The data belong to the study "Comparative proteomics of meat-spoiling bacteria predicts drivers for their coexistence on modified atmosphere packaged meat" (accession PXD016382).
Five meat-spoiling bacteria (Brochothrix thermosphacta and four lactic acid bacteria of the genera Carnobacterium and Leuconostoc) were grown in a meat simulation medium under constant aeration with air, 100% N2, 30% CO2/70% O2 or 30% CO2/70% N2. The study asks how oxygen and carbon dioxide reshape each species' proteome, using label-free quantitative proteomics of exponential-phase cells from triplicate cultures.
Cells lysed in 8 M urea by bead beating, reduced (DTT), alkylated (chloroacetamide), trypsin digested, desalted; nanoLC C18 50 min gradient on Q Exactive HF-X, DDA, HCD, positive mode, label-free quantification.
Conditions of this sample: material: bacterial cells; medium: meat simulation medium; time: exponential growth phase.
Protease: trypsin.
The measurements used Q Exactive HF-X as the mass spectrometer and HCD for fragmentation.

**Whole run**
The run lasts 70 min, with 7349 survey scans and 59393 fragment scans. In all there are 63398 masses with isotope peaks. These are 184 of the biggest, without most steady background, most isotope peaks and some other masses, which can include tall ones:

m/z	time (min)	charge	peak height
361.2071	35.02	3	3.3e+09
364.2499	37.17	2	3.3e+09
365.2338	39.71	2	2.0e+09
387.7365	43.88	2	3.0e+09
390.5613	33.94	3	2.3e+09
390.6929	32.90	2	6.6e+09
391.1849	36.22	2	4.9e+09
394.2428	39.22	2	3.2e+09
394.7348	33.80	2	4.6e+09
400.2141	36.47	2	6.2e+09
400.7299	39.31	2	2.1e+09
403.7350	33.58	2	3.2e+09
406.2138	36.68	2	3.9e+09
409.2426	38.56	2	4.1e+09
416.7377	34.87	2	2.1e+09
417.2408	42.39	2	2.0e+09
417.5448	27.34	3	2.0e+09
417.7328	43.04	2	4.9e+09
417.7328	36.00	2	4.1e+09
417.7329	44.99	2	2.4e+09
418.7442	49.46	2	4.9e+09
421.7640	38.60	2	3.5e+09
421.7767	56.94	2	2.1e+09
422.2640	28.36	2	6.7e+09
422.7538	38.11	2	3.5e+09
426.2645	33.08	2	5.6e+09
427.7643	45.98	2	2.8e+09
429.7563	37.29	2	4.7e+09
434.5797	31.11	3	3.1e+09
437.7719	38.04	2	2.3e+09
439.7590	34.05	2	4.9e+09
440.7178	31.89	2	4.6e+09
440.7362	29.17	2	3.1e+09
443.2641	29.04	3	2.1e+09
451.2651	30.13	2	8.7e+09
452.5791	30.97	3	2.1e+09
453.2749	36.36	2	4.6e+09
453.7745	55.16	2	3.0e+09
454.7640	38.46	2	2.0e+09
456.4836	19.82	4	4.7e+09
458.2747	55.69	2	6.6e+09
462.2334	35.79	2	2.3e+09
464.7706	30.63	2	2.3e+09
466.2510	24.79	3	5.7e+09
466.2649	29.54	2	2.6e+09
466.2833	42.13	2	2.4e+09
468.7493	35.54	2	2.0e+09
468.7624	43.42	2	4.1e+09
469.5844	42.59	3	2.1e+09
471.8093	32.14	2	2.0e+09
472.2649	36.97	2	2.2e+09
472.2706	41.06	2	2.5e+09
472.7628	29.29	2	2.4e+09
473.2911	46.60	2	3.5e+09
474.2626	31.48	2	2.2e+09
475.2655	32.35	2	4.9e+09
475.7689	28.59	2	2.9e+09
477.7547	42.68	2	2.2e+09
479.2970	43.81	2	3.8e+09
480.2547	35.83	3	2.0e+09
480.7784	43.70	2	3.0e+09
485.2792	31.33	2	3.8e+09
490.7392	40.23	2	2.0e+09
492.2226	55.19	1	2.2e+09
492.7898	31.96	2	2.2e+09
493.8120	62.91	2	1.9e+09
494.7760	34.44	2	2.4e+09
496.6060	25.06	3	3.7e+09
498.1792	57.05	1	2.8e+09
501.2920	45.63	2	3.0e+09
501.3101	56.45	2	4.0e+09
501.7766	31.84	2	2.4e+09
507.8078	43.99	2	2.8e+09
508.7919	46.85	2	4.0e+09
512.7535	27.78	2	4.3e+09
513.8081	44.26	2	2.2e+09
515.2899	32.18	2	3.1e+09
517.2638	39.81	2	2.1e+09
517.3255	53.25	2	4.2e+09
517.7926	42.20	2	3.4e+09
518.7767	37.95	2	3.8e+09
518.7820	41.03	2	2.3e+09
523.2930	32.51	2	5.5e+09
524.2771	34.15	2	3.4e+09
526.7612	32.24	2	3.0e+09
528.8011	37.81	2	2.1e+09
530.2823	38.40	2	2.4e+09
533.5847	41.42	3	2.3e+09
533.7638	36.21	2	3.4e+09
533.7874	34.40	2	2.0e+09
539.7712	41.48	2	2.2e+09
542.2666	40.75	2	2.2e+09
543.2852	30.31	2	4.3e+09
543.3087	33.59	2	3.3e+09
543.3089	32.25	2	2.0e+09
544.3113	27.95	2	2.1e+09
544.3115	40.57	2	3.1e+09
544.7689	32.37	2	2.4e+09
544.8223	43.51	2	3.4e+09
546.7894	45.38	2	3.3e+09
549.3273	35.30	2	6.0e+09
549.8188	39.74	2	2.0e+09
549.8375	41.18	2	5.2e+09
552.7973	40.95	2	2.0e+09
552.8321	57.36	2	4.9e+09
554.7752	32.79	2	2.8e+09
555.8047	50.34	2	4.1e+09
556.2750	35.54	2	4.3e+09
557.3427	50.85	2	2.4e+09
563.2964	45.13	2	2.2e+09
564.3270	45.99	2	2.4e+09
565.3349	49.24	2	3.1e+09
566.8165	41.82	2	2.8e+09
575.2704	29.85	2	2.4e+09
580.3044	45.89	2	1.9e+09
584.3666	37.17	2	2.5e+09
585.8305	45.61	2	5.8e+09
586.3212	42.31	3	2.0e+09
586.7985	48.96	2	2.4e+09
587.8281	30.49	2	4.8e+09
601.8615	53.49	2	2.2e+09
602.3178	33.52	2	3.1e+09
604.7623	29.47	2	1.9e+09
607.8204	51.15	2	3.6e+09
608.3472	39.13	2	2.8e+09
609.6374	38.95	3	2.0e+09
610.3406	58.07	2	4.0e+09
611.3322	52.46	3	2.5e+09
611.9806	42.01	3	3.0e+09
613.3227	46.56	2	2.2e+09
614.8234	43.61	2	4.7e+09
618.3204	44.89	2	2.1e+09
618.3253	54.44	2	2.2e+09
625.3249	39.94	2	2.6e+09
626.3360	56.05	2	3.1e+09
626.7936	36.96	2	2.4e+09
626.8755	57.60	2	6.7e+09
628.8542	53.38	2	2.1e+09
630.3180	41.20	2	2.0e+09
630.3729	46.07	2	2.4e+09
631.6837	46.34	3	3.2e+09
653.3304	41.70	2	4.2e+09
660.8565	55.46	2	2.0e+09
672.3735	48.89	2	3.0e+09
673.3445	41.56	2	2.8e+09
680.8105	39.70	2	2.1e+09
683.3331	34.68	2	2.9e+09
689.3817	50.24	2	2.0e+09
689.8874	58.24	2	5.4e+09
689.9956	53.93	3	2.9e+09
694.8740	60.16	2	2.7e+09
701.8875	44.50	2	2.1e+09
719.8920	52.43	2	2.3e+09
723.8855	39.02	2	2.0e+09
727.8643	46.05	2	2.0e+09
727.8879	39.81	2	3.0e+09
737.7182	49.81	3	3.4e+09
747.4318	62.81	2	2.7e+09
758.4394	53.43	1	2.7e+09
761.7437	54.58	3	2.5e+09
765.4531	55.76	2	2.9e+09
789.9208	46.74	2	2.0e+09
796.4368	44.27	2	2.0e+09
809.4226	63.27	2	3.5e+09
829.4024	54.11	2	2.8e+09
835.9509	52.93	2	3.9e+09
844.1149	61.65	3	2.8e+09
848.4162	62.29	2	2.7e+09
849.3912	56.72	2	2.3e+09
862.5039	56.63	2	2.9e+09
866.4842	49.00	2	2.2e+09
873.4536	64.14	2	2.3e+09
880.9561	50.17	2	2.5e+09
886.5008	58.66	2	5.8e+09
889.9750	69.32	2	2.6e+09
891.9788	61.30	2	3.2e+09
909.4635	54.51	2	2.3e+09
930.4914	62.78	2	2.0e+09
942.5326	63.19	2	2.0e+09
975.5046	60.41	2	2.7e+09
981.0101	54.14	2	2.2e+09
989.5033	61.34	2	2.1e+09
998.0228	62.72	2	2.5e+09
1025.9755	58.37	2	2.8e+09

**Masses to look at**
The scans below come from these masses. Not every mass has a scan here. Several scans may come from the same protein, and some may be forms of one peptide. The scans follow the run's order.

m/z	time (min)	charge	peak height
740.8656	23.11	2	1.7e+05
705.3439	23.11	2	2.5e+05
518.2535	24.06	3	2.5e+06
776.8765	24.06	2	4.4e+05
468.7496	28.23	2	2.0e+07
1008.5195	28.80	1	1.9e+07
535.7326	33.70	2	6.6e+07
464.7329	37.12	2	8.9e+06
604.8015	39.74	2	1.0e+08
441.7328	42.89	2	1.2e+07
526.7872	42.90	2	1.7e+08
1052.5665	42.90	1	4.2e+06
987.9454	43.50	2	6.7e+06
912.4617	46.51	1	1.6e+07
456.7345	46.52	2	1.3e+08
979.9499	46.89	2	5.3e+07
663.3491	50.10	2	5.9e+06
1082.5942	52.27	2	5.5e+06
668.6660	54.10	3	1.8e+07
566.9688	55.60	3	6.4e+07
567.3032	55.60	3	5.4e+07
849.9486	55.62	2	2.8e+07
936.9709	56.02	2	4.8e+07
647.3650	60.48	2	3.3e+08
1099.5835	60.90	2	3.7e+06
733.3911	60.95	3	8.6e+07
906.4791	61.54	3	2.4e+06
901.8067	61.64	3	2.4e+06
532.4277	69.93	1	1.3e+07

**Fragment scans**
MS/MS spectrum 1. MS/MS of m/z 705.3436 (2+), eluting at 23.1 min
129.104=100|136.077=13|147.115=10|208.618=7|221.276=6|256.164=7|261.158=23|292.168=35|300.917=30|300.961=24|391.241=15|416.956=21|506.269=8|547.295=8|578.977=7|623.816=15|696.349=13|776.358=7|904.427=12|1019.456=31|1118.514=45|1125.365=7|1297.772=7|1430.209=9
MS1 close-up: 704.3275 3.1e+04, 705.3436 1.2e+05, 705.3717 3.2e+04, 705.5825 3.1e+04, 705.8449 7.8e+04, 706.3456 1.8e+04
Matched peaks: 129.104 = y1-H2O, 1118.514 = y10, 292.168 = b2, 1019.456 = y9, 261.158 = y2, 623.816 = y11++, 391.241 = b3, 696.349 = parent-H2O++, 136.077 = imm Y, 904.427 = y8, 147.115 = y1, 547.295 = y5, 506.269 = b4, 776.358 = y7
Possible sequences:
* YKVDQNDNTANK (99%)

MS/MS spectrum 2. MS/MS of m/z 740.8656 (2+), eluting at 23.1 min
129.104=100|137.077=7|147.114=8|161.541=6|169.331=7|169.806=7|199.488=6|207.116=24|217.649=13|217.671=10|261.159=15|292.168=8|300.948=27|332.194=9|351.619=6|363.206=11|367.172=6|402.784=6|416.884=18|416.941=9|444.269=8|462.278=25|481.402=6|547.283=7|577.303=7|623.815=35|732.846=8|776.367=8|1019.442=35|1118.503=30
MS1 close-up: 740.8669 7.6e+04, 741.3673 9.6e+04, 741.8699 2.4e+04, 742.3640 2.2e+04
Relative to scan 1, the neutral mass is about 71.04 Da heavier. The two peak together, so the shorter may have broken off the longer in the ion source. Recurring here: scan 1's y1, y2, y5, y7, y9, y10 and y11++. Shifted by that mass: that scan's b2 to 363.206 (b3 here), b3 to 462.278 (b4 here), b4 to 577.303 (b5 here).
Matched peaks: 129.104 = y1-H2O, 623.815 = y11++, 1019.442 = y9, 1118.503 = y10, 462.278 = b4, 207.116 = a2, 261.159 = y2, 363.206 = b3, 332.194 = y3, 776.367 = y7, 292.168 = int. YK, 147.114 = y1, 444.269 = b4-H2O, 577.303 = b5, 547.283 = y5
Possible sequences:
* AYKVDQNDNTANK (99%)

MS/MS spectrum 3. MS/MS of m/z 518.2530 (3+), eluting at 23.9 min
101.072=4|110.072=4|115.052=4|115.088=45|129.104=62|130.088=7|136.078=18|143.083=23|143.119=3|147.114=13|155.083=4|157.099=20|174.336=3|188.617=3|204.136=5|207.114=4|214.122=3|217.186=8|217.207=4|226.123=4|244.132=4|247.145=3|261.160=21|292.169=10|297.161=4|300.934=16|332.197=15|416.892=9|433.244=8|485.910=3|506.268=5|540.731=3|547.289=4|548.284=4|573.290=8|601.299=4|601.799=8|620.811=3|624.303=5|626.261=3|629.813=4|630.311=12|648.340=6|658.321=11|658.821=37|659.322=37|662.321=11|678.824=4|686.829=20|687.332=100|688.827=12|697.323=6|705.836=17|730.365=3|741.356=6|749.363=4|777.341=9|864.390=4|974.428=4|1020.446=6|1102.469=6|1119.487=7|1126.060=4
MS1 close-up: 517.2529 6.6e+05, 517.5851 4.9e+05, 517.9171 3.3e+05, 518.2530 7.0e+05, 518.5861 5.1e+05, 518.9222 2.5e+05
Against scan 2, this peptide measures about 72.02 Da heavier. Shared peaks include scan 2's y1, y2, y3 and y5.
Matched peaks: 129.104 = y1-H2O, 115.088 = a2, 143.083 = b2, 261.160 = y2, 136.078 = imm Y, 705.836 = y12++, 332.197 = y3, 147.114 = y1, 662.321 = y6, 777.341 = y7, 433.244 = y4, 130.088 = y1-NH3, 1119.487 = y10, 1102.469 = y10-NH3, 741.356 = y13++, 1020.446 = y9, 697.323 = y12-NH3++, 648.340 = b6, 624.303 = y11++, 506.268 = int. YKVD, 101.072 = imm Q, 547.289 = y5, 244.132 = y2-NH3
Possible sequences:
* AAYKVDQN(deam)DNTANK (98%)

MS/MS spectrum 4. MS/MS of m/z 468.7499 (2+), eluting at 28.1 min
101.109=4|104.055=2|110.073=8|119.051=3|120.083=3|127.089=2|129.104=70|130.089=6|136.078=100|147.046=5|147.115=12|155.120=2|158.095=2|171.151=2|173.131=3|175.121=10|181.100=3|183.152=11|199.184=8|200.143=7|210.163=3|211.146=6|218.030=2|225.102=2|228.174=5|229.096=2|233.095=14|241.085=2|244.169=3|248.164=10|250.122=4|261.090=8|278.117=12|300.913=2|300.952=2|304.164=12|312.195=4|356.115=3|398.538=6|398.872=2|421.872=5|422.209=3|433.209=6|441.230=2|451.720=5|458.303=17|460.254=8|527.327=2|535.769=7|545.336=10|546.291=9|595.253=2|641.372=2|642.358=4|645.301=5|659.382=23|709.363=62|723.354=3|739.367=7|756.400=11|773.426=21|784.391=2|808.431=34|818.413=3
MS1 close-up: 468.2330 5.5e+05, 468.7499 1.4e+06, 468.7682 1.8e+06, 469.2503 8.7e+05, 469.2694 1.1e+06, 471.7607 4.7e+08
Matched peaks: 136.078 = imm Y, 129.104 = y1-H2O, 659.382 = y6, 773.426 = y7, 458.303 = y4, 147.115 = y1, 278.117 = b2, 756.400 = y7-NH3, 545.336 = y5, 248.164 = y2, 261.090 = b2-NH3, 130.089 = y1-NH3, 250.122 = a2, 312.195 = int. PLT, 101.109 = imm K, 642.358 = y6-NH3, 527.327 = y5-H2O, 641.372 = y6-H2O
Possible sequences:
* YNNSPLTK (99%)

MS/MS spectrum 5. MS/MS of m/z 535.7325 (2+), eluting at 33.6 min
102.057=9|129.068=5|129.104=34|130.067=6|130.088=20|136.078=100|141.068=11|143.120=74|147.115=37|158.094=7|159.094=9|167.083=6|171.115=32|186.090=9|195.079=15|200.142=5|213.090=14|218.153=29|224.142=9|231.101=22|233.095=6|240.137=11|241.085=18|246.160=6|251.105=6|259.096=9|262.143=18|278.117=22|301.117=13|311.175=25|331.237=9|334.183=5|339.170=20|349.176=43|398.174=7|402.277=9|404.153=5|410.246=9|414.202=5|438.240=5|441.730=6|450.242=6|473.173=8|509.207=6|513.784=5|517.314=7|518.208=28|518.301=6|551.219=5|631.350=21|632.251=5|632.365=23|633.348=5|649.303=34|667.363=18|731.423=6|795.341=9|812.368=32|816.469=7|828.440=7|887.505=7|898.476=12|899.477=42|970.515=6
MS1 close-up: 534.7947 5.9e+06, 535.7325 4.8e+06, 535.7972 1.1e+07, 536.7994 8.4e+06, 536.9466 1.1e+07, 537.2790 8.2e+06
Matched peaks: 136.078 = imm Y, 349.176 = y3, 147.115 = y1, 649.303 = y5, 129.104 = y1-H2O, 812.368 = y6, 231.101 = a2, 130.088 = y1-NH3, 262.143 = y2, 241.085 = b2-H2O, 795.341 = y6-NH3, 159.094 = imm W, 102.057 = a1, 259.096 = b2, 398.174 = y6-NH3++, 404.153 = b3-H2O
Possible sequences:
* EEYNWSDK (85%)

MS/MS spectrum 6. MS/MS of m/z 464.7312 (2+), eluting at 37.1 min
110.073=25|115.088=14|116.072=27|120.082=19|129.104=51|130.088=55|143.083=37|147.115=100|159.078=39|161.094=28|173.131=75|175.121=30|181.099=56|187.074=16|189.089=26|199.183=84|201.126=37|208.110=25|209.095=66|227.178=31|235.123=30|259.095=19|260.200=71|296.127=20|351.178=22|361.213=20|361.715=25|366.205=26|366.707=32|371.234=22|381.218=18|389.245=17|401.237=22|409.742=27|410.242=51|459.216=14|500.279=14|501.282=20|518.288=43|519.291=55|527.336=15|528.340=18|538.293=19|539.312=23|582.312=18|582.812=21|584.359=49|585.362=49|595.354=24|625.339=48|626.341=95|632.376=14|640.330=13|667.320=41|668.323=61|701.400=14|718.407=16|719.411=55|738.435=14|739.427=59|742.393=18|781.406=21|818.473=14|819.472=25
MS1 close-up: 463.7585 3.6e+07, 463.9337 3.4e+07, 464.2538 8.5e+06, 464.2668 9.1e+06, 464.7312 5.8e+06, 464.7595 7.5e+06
Matched peaks: 147.115 = y1, 260.200 = y2, 130.088 = y1-NH3, 129.104 = y1-H2O, 159.078 = a2, 595.354 = y5, 120.082 = imm F, 742.393 = y6, 187.074 = b2
Possible sequences:
* DAM(ox)TSFIK (99%)

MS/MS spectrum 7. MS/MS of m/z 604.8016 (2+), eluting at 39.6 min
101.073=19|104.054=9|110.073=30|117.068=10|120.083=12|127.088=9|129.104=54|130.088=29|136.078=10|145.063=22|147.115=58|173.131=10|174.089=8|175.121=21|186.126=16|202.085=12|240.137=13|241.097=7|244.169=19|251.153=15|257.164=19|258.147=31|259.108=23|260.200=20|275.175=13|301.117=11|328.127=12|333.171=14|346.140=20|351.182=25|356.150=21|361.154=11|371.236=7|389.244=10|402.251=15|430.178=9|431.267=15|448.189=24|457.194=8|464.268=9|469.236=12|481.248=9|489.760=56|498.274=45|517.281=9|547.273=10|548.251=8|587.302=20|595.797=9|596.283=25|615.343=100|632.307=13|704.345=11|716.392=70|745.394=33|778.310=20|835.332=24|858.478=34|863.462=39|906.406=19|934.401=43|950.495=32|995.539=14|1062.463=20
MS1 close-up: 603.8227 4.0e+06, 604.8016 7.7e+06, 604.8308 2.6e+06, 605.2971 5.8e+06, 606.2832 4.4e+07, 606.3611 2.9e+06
Matched peaks: 615.343 = y5, 716.392 = y6, 147.115 = y1, 129.104 = y1-H2O, 863.462 = y7, 950.495 = y8, 130.088 = y1-NH3, 596.283 = parent-NH3++, 259.108 = b3, 145.063 = b2, 356.150 = int. PEE, 260.200 = y2, 346.140 = b4, 120.083 = imm F, 328.127 = b4-H2O, 469.236 = int. PEEL, 389.244 = y3, 117.068 = a2, 595.797 = parent-H2O++, 241.097 = b3-H2O, 371.236 = y3-H2O
Possible sequences:
* SGNSFTPEELK (99%)

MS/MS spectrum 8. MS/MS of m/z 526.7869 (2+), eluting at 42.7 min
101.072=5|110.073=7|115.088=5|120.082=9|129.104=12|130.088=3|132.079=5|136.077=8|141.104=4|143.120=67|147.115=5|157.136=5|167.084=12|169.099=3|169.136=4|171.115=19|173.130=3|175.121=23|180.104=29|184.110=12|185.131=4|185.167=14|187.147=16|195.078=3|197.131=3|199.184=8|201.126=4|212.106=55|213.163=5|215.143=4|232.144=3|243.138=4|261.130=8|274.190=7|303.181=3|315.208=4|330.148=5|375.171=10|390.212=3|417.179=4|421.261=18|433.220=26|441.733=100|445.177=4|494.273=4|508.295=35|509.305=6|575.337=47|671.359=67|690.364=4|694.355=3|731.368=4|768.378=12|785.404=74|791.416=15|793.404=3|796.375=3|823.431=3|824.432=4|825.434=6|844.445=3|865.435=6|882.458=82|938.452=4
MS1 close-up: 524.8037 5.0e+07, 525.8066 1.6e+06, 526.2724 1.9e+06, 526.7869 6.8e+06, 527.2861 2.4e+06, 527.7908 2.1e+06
Matched peaks: 441.733 = y7++, 882.458 = y7, 785.404 = y6, 671.359 = y5, 143.120 = a2, 212.106 = int. PN, 508.295 = y4, 433.220 = y7-NH3++, 175.121 = y1, 171.115 = b2, 421.261 = y3, 184.110 = int. PN-CO, 768.378 = y6-NH3, 375.171 = int. PNY, 120.082 = imm F, 136.077 = imm Y, 274.190 = y2, 865.435 = y7-NH3, 169.136 = int. VP-CO, 197.131 = int. VP
Possible sequences:
* AVPNYSFVR (99%)
Likely co-fragmented peptide: IM(ox)TDPFVGR/2 at m/z 526.27, with 232.144 = y2, 261.130 = b2, 575.337 = y5, 690.364 = y6, 791.416 = y7, 938.452 = y8

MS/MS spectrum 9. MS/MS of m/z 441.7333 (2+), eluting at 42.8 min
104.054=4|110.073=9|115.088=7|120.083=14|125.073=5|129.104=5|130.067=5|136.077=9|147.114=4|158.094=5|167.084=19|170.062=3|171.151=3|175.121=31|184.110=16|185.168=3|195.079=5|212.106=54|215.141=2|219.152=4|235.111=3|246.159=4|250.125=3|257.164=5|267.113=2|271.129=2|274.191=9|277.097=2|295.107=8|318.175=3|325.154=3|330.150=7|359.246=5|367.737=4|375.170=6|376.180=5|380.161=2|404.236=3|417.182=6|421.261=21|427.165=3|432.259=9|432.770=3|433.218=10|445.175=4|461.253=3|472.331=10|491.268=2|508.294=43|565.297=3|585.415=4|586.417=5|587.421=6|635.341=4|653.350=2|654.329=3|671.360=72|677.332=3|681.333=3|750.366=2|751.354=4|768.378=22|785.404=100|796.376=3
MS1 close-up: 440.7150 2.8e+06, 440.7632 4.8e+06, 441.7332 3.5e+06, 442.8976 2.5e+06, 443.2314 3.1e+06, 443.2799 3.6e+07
Against scan 8, the neutral mass is about 170.11 Da lighter. The two peak together, so the shorter may have broken off the longer in the ion source. The peaks in common include that scan's y1, y2, y3, y4, y5 and y6.
Matched peaks: 785.404 = y6, 671.360 = y5, 212.106 = b2, 508.294 = y4, 175.121 = y1, 768.378 = y6-NH3, 421.261 = y3, 184.110 = a2, 120.083 = imm F, 433.218 = parent-NH3++, 136.077 = imm Y, 274.191 = y2, 375.170 = b3, 195.079 = b2-NH3, 257.164 = y2-NH3, 158.094 = y1-NH3, 445.175 = b4-NH3, 404.236 = y3-NH3, 235.111 = int. SF, 654.329 = y5-NH3, 491.268 = y4-NH3, 653.350 = y5-H2O
Possible sequences:
* PNYSFVR (99%)

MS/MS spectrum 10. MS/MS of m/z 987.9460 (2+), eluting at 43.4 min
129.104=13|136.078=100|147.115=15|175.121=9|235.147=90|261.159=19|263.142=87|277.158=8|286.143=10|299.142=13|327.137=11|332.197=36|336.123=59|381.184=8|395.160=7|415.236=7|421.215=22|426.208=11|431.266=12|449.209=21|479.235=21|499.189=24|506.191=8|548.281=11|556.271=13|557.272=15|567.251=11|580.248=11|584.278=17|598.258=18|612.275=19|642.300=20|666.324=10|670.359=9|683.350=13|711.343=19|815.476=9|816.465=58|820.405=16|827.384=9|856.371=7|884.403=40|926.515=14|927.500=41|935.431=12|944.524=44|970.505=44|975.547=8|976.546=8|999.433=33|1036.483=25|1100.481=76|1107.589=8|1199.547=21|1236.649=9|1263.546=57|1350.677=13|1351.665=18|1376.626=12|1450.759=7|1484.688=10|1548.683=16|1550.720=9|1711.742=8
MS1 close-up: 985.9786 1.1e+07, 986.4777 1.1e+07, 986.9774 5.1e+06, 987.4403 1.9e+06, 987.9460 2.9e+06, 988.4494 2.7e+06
Matched peaks: 136.078 = imm Y, 235.147 = a2, 263.142 = b2, 1100.481 = y10, 336.123 = int. YGD, 1263.546 = y11, 884.403 = y8, 332.197 = y3, 999.433 = y9, 1036.483 = y10-CH4SO, 499.189 = int. YYGD, 449.209 = int. YGDL, 1199.547 = y11-CH4SO, 479.235 = y4, 642.300 = y5, 261.159 = y2, 711.343 = b6, 598.258 = b5, 820.405 = y8-CH4SO, 1548.683 = y14, 147.115 = y1, 299.142 = int. YY-CO, 683.350 = a6, 129.104 = y1-H2O, 1376.626 = y12, 935.431 = y9-CH4SO, 580.248 = b5-H2O, 426.208 = b3, 327.137 = int. YY, 286.143 = int. GDL, 1484.688 = y14-CH4SO, 827.384 = y7, 277.158 = int. LY, 1711.742 = y15, 856.371 = y15++, 415.236 = y4-CH4SO
Possible sequences:
* VYYGDLYTDGGQYM(ox)ANK as its M+1 isotope (99%)

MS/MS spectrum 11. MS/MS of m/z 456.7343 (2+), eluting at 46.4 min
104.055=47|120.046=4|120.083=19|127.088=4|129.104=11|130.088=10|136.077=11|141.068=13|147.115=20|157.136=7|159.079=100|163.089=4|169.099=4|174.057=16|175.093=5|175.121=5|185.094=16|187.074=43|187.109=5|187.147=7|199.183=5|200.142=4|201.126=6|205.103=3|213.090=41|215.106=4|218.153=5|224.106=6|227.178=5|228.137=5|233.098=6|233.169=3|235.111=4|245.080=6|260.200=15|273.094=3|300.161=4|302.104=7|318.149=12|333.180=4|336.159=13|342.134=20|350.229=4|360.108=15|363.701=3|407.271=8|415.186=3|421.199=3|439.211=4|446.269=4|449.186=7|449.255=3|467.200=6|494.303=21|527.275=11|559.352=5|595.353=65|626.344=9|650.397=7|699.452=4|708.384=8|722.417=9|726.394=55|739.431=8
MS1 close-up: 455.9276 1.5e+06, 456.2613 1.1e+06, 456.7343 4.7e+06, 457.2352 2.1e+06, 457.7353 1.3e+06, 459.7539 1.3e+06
Against scan 6, the neutral mass is about 15.99 Da lighter. Recurring here: scan 6's b2, y1, y2 and y5. Shifted by that mass: scan 6's y6 to 726.394.
Matched peaks: 159.079 = a2, 595.353 = y5, 726.394 = y6, 104.055 = imm M, 187.074 = b2, 494.303 = y4, 147.115 = y1, 120.083 = imm F, 260.200 = y2, 336.159 = int. TSF, 318.149 = int. TSF-H2O, 129.104 = y1-H2O, 130.088 = y1-NH3, 708.384 = y6-H2O, 407.271 = y3, 233.098 = int. MT, 467.200 = int. MTSF, 235.111 = int. SF, 363.701 = y6++, 205.103 = int. MT-CO
Possible sequences:
* DAMTSFIK (99%)

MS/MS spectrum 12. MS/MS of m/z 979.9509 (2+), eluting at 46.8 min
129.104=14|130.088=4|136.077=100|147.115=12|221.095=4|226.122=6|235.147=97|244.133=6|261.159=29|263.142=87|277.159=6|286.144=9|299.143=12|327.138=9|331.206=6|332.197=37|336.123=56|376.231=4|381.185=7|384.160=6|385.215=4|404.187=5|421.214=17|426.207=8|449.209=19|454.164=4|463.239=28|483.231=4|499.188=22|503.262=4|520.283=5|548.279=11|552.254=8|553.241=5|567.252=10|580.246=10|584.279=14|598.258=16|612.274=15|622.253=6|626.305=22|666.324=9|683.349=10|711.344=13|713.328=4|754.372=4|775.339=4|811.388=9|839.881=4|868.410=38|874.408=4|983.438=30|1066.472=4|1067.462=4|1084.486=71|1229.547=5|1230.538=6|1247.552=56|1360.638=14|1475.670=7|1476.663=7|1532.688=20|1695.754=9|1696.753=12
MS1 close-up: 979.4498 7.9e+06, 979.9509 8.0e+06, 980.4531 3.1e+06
Matched peaks: 136.077 = imm Y, 235.147 = a2, 263.142 = b2, 1084.486 = y10, 336.123 = int. YGD, 1247.552 = y11, 868.410 = y8, 332.197 = y3, 983.438 = y9, 261.159 = y2, 463.239 = y4, 499.188 = int. YYGD, 626.305 = y5, 1532.688 = y14, 449.209 = int. YGDL, 598.258 = b5, 1360.638 = y12, 129.104 = y1-H2O, 711.344 = b6, 1696.753 = y15 isotope, 147.115 = y1, 299.143 = int. YY-CO, 683.349 = a6, 580.246 = b5-H2O, 286.144 = int. GDL, 811.388 = y7, 327.138 = int. YY, 1695.754 = y15, 426.207 = b3, 1476.663 = y13 isotope, 1475.670 = y13, 384.160 = int. YYG, 277.159 = int. LY, 244.133 = y2-NH3, 1229.547 = y11-H2O, 1067.462 = y10-NH3, 130.088 = y1-NH3, 483.231 = b4, 221.095 = int. YG, 1066.472 = y10-H2O, 754.372 = y6, 874.408 = b7
Possible sequences:
* VYYGDLYTDGGQYMANK as its M+1 isotope (99%)

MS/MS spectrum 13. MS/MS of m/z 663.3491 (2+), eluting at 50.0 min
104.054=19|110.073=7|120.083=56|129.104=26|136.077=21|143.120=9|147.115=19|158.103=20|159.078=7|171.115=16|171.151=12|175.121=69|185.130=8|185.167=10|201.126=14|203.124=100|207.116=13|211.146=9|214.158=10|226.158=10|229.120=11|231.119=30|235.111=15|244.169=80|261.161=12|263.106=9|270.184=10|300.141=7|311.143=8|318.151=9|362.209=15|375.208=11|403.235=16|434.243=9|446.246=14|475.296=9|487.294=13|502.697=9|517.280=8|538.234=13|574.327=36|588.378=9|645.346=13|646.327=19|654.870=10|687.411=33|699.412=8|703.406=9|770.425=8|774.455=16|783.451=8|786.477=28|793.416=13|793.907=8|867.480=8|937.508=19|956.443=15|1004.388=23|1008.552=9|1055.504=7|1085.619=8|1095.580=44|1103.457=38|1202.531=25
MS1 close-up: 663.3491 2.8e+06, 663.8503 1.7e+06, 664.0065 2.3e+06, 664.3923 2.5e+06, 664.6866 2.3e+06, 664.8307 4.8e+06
Matched peaks: 203.124 = a2, 1095.580 = y10, 231.119 = b2, 129.104 = y1-H2O, 136.077 = imm Y, 937.508 = y8, 147.115 = y1, 104.054 = imm M, 362.209 = y3, 261.161 = y2, 475.296 = y4, 1008.552 = y9, 318.151 = b3, 588.378 = y5, 703.406 = y6, 300.141 = b3-H2O
Possible sequences:
* MVSAYADLLTNK (99%)

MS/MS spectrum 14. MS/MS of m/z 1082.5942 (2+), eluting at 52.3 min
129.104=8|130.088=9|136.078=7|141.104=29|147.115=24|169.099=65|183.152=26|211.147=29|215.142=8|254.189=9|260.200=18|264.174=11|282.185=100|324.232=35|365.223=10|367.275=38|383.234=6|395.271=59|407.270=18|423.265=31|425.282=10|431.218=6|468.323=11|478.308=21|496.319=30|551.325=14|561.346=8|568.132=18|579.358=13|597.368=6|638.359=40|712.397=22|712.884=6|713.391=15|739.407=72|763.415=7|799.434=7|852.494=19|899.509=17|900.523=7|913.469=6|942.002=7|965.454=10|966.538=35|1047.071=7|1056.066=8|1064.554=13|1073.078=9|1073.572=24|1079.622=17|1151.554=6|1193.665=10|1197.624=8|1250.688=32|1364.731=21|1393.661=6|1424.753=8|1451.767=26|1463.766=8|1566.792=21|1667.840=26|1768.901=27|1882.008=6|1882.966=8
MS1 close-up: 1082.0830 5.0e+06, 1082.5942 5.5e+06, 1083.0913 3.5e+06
Matched peaks: 282.185 = b3, 739.407 = y6, 169.099 = b2, 395.271 = b4, 638.359 = y5, 367.275 = a4, 324.232 = int. PIL, 966.538 = y8, 1250.688 = y11, 423.265 = y3, 496.319 = b5, 211.147 = int. PI, 141.104 = a2, 1768.901 = y16, 183.152 = int. PI-CO, 1667.840 = y15, 1451.767 = y13, 1073.572 = parent-NH3++, 147.115 = y1, 712.397 = b7, 1364.731 = y12, 1566.792 = y14, 478.308 = b5-H2O, 852.494 = y7, 260.200 = y2, 1079.622 = y9, 551.325 = y4, 579.358 = b6-H2O, 468.323 = a5, 264.174 = b3-H2O, 1193.665 = y10, 425.282 = int. PILT, 1073.078 = parent-H2O++, 254.189 = a3, 130.088 = y1-NH3, 1424.753 = b14, 129.104 = y1-H2O, 1197.624 = b12, 215.142 = int. LT, 136.078 = imm Y, 799.434 = b8, 431.218 = int. LTTD, 597.368 = b6, 913.469 = b9
Possible sequences:
* APILTTDSNGNLNITSQYIK as its M+1 isotope (90%)

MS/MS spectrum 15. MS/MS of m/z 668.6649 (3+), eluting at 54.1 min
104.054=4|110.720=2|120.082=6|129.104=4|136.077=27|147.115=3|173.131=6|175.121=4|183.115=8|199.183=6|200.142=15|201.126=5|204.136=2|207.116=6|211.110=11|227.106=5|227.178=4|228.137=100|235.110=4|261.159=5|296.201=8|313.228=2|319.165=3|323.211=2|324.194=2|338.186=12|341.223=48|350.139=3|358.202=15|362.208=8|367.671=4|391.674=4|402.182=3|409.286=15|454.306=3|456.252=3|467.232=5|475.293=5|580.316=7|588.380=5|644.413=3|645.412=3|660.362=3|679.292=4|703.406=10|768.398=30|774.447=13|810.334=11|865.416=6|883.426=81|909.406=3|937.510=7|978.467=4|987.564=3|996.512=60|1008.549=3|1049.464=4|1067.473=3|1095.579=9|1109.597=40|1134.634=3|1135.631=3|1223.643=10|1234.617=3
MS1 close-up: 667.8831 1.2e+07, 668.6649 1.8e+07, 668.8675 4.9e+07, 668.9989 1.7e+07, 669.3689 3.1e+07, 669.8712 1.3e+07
Against scan 13, the neutral mass is about 678.29 Da heavier. The peaks in common include scan 13's y2, y3, y4, y5, y6, y8, y9 and y10. Moved by the same mass: that scan's b2 to 909.406 (b7 here).
Matched peaks: 136.077 = imm Y, 774.447 = y7, 810.334 = b6, 703.406 = y6, 1095.579 = y10, 362.208 = y3, 937.510 = y8, 475.293 = y4, 588.380 = y5, 261.159 = y2, 129.104 = y1-H2O, 104.054 = imm M, 679.292 = b5, 1049.464 = b9-H2O, 909.406 = b7, 1067.473 = b9, 147.115 = y1, 1008.549 = y9, 402.182 = b3
Possible sequences:
* YTHYNMVSAYADLLTNK (99%)
Likely co-fragmented peptide: INLLDTSLEYR/2 at m/z 668.87, with 175.121 = y1, 228.137 = b2, 338.186 = y2, 341.223 = b3, 454.306 = b4, 467.232 = y3, 580.316 = y4, 768.398 = y6, 883.426 = y7, 996.512 = y8, 1109.597 = y9, 1223.643 = y10

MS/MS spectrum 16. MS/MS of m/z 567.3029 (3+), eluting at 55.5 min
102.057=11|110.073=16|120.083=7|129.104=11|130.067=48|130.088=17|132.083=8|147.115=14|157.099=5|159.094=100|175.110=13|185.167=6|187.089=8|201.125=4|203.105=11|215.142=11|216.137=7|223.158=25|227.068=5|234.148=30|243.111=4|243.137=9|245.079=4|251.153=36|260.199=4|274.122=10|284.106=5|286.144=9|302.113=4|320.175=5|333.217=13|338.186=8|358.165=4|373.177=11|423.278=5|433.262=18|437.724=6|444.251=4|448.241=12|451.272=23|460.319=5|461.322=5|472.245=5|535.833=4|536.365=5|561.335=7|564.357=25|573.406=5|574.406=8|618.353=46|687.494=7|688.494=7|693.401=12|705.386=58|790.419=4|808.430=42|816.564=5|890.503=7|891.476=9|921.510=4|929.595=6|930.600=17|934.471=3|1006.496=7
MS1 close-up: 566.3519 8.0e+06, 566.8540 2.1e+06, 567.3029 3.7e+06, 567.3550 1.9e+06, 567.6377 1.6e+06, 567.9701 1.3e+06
Matched peaks: 159.094 = imm W, 705.386 = y7, 618.353 = y6, 808.430 = b7, 251.153 = b2, 234.148 = y2, 223.158 = a2, 564.357 = b5, 451.272 = b4, 433.262 = b4-H2O, 130.088 = y1-NH3, 110.073 = imm H, 147.115 = y1, 333.217 = y3, 693.401 = b6, 448.241 = y4, 215.142 = int. LE-CO, 102.057 = imm E, 373.177 = int. SGLD, 129.104 = y1-H2O, 274.122 = int. WS, 891.476 = y8, 243.137 = int. LE, 286.144 = int. GLD, 338.186 = b3, 1006.496 = y9, 561.335 = y5, 216.137 = y2-H2O, 437.724 = y8-NH3++, 536.365 = a5, 227.068 = int. ED-H2O, 423.278 = a4, 320.175 = b3-H2O, 358.165 = int. LED, 245.079 = int. ED, 201.125 = int. IS, 790.419 = b7-H2O
Possible sequences:
* HISILEDWSGLDVSK as its M+1 isotope (99%)

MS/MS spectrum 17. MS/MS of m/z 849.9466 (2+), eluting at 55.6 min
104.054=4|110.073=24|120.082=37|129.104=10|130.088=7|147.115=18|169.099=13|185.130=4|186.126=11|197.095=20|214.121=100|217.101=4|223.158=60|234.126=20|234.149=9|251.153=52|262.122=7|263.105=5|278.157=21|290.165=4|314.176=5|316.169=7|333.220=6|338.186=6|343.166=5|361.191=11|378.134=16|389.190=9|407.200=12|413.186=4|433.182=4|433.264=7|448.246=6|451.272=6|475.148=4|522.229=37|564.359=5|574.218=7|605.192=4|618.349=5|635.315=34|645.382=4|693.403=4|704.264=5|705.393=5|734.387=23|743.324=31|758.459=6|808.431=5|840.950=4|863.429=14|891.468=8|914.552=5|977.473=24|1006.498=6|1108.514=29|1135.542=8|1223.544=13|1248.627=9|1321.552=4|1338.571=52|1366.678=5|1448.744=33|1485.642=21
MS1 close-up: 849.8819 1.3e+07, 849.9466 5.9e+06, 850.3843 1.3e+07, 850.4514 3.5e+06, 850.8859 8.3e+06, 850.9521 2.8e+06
Matched peaks: 223.158 = a2, 251.153 = b2, 1448.744 = y13, 110.073 = imm H, 147.115 = y1, 129.104 = y1-H2O, 1248.627 = y11, 234.149 = y2, 891.468 = y8, 1135.542 = y10, 433.264 = b4-H2O, 130.088 = y1-NH3, 333.220 = y3, 448.246 = y4, 1006.498 = y9, 451.272 = b4, 338.186 = b3, 808.431 = b7, 705.393 = y7, 564.359 = b5, 618.349 = y6, 1366.678 = b12, 840.950 = parent-H2O++, 693.403 = b6
Possible sequences:
* HISILEDWSGLDVSK (99%)

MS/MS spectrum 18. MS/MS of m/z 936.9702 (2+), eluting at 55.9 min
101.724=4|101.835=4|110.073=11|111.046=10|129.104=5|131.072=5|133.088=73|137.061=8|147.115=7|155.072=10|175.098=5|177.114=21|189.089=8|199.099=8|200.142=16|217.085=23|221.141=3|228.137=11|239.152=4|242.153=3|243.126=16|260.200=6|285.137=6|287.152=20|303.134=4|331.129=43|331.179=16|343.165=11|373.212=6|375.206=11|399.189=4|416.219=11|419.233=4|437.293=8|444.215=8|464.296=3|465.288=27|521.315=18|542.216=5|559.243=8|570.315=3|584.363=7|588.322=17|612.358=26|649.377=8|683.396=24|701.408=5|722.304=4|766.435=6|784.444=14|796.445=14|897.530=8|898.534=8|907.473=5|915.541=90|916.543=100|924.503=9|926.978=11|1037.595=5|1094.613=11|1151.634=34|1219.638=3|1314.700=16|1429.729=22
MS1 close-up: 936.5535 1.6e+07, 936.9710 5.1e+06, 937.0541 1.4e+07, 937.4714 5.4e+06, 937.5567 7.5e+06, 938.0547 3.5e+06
Matched peaks: 331.129 = b3, 1151.634 = y11, 217.085 = b2, 1429.729 = y13, 521.315 = y5, 1314.700 = y12, 796.445 = y7, 1094.613 = y10, 343.165 = int. NID, 375.206 = int. GGFL, 416.219 = a4, 228.137 = int. GGL, 924.503 = y8, 189.089 = a2, 649.377 = y6, 444.215 = b4, 559.243 = b5, 147.115 = y1, 260.200 = y2, 542.216 = b5-NH3, 1037.595 = y9, 129.104 = y1-H2O, 907.473 = y8-NH3, 722.304 = b6, 303.134 = a3, 464.296 = y4
Possible sequences:
* SENIDYGGLQFQGGFLK (99%)

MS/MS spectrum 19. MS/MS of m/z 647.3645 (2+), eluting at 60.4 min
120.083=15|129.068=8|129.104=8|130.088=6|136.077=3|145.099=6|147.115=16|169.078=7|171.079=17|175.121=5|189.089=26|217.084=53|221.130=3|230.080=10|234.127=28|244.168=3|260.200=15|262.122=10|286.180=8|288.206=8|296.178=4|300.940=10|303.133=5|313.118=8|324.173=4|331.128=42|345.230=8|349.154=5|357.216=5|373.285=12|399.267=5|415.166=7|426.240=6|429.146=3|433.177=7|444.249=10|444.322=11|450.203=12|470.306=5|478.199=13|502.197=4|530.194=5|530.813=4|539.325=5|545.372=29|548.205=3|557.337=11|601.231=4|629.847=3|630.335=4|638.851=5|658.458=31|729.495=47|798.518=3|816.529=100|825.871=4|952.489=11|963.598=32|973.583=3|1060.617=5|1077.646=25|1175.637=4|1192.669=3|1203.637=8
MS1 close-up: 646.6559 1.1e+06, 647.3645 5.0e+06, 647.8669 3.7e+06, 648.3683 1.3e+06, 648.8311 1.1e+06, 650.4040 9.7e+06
Matched peaks: 816.529 = y8, 217.084 = b2, 729.495 = y7, 331.128 = b3, 963.598 = y9, 658.458 = y6, 545.372 = y5, 234.127 = int. NF-CO, 189.089 = a2, 1077.646 = y10, 147.115 = y1, 120.083 = imm F, 260.200 = y2, 478.199 = b4, 373.285 = y3, 450.203 = a4, 444.322 = y4, 262.122 = int. NF, 230.080 = int. DN, 129.104 = y1-H2O, 286.180 = int. AIT, 313.118 = b3-H2O, 130.088 = y1-NH3, 399.267 = int. ITAL, 539.325 = y10++, 638.851 = parent-NH3++, 357.216 = int. AITA, 1060.617 = y10-NH3, 303.133 = a3, 349.154 = int. NFS, 530.813 = y10-NH3++, 1175.637 = y11-NH3, 548.205 = b5-NH3, 1192.669 = y11, 798.518 = y8-H2O
Possible sequences:
* TDNFSAITALLK (99%)

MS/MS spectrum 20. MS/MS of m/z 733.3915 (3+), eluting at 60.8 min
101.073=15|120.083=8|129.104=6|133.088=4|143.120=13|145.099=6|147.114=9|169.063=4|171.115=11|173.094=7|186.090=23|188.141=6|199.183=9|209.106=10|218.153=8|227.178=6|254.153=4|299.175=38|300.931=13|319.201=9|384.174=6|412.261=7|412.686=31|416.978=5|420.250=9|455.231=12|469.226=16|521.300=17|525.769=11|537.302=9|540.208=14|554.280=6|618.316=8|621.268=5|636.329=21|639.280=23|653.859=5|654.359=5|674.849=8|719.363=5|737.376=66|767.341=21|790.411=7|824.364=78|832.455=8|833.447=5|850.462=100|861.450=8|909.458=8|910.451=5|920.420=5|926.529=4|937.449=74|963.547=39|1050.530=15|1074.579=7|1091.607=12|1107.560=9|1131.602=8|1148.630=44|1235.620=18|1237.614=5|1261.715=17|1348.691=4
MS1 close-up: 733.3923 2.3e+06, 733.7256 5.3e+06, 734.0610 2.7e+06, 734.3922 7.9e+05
Matched peaks: 850.462 = y8, 824.364 = b8, 937.449 = b9, 737.376 = y7, 1148.630 = y11, 963.547 = y9, 299.175 = int. QGI, 412.686 = b8++, 639.280 = b6, 186.090 = int. QG, 767.341 = b7, 636.329 = y6, 1235.620 = b12, 521.300 = y5, 1261.715 = y12, 469.226 = b9++, 101.073 = imm Q, 1050.530 = b10, 540.208 = b5, 143.120 = int. GI-CO, 1091.607 = y10, 525.769 = b10++, 171.115 = int. GI, 209.106 = b2, 199.183 = int. IL-CO, 537.302 = y10-H2O++, 319.201 = y3, 1107.560 = b11, 147.114 = y1, 420.250 = y4, 909.458 = a9, 218.153 = y2, 1131.602 = y11-NH3, 674.849 = b13++, 832.455 = y8-H2O, 618.316 = b12++, 173.094 = int. TA, 412.261 = int. QGIL, 1074.579 = y10-NH3, 384.174 = b7++, 145.099 = int. TA-CO, 129.104 = y1-H2O, 227.178 = int. IL, 554.280 = b11++, 920.420 = b9-NH3, 719.363 = y7-H2O, 621.268 = b6-H2O, 1348.691 = b13
Possible sequences:
* AHDSEVQGILGQILTDTTTAK (99%)

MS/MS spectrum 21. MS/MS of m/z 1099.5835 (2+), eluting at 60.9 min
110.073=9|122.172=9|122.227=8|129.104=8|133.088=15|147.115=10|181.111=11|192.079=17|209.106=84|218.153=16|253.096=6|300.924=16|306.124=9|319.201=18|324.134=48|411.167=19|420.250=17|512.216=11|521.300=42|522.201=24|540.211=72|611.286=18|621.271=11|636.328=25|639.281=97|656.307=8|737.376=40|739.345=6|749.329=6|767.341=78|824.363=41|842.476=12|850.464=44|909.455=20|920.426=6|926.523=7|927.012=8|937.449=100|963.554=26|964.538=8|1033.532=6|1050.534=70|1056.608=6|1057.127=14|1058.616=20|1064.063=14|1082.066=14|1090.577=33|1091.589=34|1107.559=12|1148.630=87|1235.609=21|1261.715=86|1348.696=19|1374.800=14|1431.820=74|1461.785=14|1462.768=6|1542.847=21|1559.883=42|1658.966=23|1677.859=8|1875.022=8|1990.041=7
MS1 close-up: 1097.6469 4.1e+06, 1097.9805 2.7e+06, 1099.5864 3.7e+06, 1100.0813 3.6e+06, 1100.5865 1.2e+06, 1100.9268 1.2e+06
The same neutral mass as scan 20, at another charge and at about the same time. Recurring here: scan 20's y4, y5, y6, y7, y8, y9, y11 and y12.
Matched peaks: 937.449 = b9, 639.281 = b6, 1148.630 = y11, 1261.715 = y12, 209.106 = b2, 767.341 = b7, 1431.820 = y14, 540.211 = b5, 1050.534 = b10, 324.134 = b3, 850.464 = y8, 1559.883 = y15, 521.300 = y5, 824.363 = b8, 737.376 = y7, 1090.577 = parent-H2O++, 963.554 = y9, 636.328 = y6, 522.201 = b5-H2O, 1658.966 = y16, 1235.609 = b12, 1542.847 = y15-NH3, 909.455 = a9, 411.167 = b4, 1348.696 = b13, 319.201 = y3, 611.286 = a6, 420.250 = y4, 218.153 = y2, 1374.800 = y13, 1461.785 = b14, 1064.063 = y20++, 1107.559 = b11, 621.271 = b6-H2O, 181.111 = a2, 512.216 = a5, 147.115 = y1, 306.124 = b3-H2O, 110.073 = imm H, 1677.859 = b16, 129.104 = y1-H2O, 1875.022 = y18, 1990.041 = y19, 739.345 = a7, 920.426 = b9-NH3, 253.096 = int. HD, 749.329 = b7-H2O
Possible sequences:
* AHDSEVQGILGQILTDTTTAK (99%)

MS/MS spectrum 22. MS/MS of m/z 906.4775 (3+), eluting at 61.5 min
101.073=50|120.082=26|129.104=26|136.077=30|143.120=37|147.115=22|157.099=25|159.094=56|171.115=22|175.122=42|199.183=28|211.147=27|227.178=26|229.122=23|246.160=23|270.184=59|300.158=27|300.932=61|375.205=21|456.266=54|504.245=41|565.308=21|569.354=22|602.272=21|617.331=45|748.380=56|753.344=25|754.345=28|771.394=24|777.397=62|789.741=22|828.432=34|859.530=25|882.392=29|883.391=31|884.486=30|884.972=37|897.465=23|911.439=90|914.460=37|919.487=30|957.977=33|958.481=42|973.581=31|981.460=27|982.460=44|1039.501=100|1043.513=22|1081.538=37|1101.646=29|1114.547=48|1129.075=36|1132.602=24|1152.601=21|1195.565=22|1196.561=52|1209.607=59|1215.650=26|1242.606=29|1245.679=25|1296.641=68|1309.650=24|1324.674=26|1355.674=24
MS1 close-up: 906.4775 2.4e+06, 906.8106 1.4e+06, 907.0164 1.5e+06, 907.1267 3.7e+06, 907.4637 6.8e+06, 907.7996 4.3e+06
Matched peaks: 1209.607 = y22++, 101.073 = imm Q, 973.581 = y9, 1101.646 = y10, 300.158 = b3, 129.104 = y1-H2O, 859.530 = y8, 229.122 = b2, 147.115 = y1, 602.272 = b6
Possible sequences:
* IDAMGNPQLTM(ox)NTNVQNSLLNALTK (70%)
* IDAM(ox)GNPQLTMNTNVQNSLLNALTK (20%)

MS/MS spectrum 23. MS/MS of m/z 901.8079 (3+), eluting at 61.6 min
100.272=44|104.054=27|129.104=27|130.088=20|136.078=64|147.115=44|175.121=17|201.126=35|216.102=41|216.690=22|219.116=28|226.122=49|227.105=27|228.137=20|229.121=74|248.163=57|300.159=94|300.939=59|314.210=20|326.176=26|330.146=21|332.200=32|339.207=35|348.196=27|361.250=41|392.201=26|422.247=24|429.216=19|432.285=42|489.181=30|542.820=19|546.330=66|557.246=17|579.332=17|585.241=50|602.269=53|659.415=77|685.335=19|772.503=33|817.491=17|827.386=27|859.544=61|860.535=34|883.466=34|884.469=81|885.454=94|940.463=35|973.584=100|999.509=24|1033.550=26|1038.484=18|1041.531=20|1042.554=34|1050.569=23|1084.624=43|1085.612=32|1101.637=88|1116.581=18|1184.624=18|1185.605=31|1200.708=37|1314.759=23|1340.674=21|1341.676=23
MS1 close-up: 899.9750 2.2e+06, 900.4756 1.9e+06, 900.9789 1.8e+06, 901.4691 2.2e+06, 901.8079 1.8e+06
Matched peaks: 973.584 = y9, 300.159 = b3, 1101.637 = y10, 659.415 = y6, 229.121 = b2, 546.330 = y5, 859.544 = y8, 248.163 = y2, 602.269 = b6, 585.241 = b6-NH3, 226.122 = int. PQ, 147.115 = y1, 1084.624 = y10-NH3, 432.285 = y4, 216.102 = int. NT, 361.250 = y3, 1200.708 = y11, 339.207 = int. PQL, 940.463 = b9, 201.126 = a2, 772.503 = y7, 129.104 = y1-H2O, 104.054 = imm M, 827.386 = b8, 1050.569 = y19++, 1314.759 = y12, 330.146 = int. NTN, 314.210 = int. SLL, 228.137 = int. VQ, 1041.531 = b10, 130.088 = y1-NH3, 429.216 = int. NTNV, 542.820 = y10-NH3++
Possible sequences:
* IDAMGNPQLTMNTNVQNSLLNALTK as its M+2 isotope (99%)

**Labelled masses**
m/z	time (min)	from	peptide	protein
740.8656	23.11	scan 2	AYKVDQNDNTANK	dextransucrase (A0ABS7V231)
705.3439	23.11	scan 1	YKVDQNDNTANK	dextransucrase (A0ABS7V231)
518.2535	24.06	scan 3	AAYKVDQN(deam)DNTANK	dextransucrase (A0ABS7V231)
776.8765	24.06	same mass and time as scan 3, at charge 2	AAYKVDQN(deam)DNTANK	dextransucrase (A0ABS7V231)
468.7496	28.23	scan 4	YNNSPLTK	dextransucrase (A0ABS7V231)
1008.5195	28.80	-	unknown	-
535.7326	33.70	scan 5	EEYNWSDK	dextransucrase (A0ABS7V231)
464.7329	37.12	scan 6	DAM(ox)TSFIK	dextransucrase (A0ABS7V231)
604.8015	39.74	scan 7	SGNSFTPEELK	dextransucrase (A0ABS7V231)
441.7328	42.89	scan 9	PNYSFVR	dextransucrase (A0ABS7V231)
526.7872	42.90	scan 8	AVPNYSFVR	dextransucrase (A0ABS7V231)
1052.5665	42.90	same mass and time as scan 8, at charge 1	AVPNYSFVR	dextransucrase (A0ABS7V231)
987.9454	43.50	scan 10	VYYGDLYTDGGQYM(ox)ANK as its M+1 isotope	dextransucrase (A0ABS7V231)
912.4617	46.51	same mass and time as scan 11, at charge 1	DAMTSFIK	dextransucrase (A0ABS7V231)
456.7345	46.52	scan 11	DAMTSFIK	dextransucrase (A0ABS7V231)
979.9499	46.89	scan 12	VYYGDLYTDGGQYMANK as its M+1 isotope	dextransucrase (A0ABS7V231)
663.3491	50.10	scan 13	MVSAYADLLTNK	dextransucrase (A0ABS7V231)
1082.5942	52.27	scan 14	APILTTDSNGNLNITSQYIK as its M+1 isotope	dextransucrase (A0ABS7V231)
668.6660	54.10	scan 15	YTHYNMVSAYADLLTNK	dextransucrase (A0ABS7V231)
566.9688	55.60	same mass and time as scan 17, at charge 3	HISILEDWSGLDVSK	dextransucrase (A0ABS7V231)
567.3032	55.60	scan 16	HISILEDWSGLDVSK as its M+1 isotope	dextransucrase (A0ABS7V231)
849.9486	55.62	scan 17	HISILEDWSGLDVSK	dextransucrase (A0ABS7V231)
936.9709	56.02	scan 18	SENIDYGGLQFQGGFLK	dextransucrase (A0ABS7V231)
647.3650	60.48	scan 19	TDNFSAITALLK	dextransucrase (A0ABS7V231)
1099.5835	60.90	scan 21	AHDSEVQGILGQILTDTTTAK	dextransucrase (A0ABS7V231)
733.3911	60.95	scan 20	AHDSEVQGILGQILTDTTTAK	dextransucrase (A0ABS7V231)
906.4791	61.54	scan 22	IDAMGNPQLTM(ox)NTNVQNSLLNALTK (site uncertain)	dextransucrase (A0ABS7V231)
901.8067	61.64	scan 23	IDAMGNPQLTMNTNVQNSLLNALTK as its M+2 isotope	dextransucrase (A0ABS7V231)
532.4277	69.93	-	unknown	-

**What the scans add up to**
- Scans 1, 2, 3, 4, 5, 6, 7, 8, 9, 10, 11, 12, 13, 14, 15, 16, 17, 18, 19, 20, 21, 22 and 23: 18 peptides of dextransucrase (KIJ07_01180, A0ABS7V231). These scans cover residues 409-449, 540-593, 618-658, 675-691, 697-725 and 819-838 of its 1870 residues.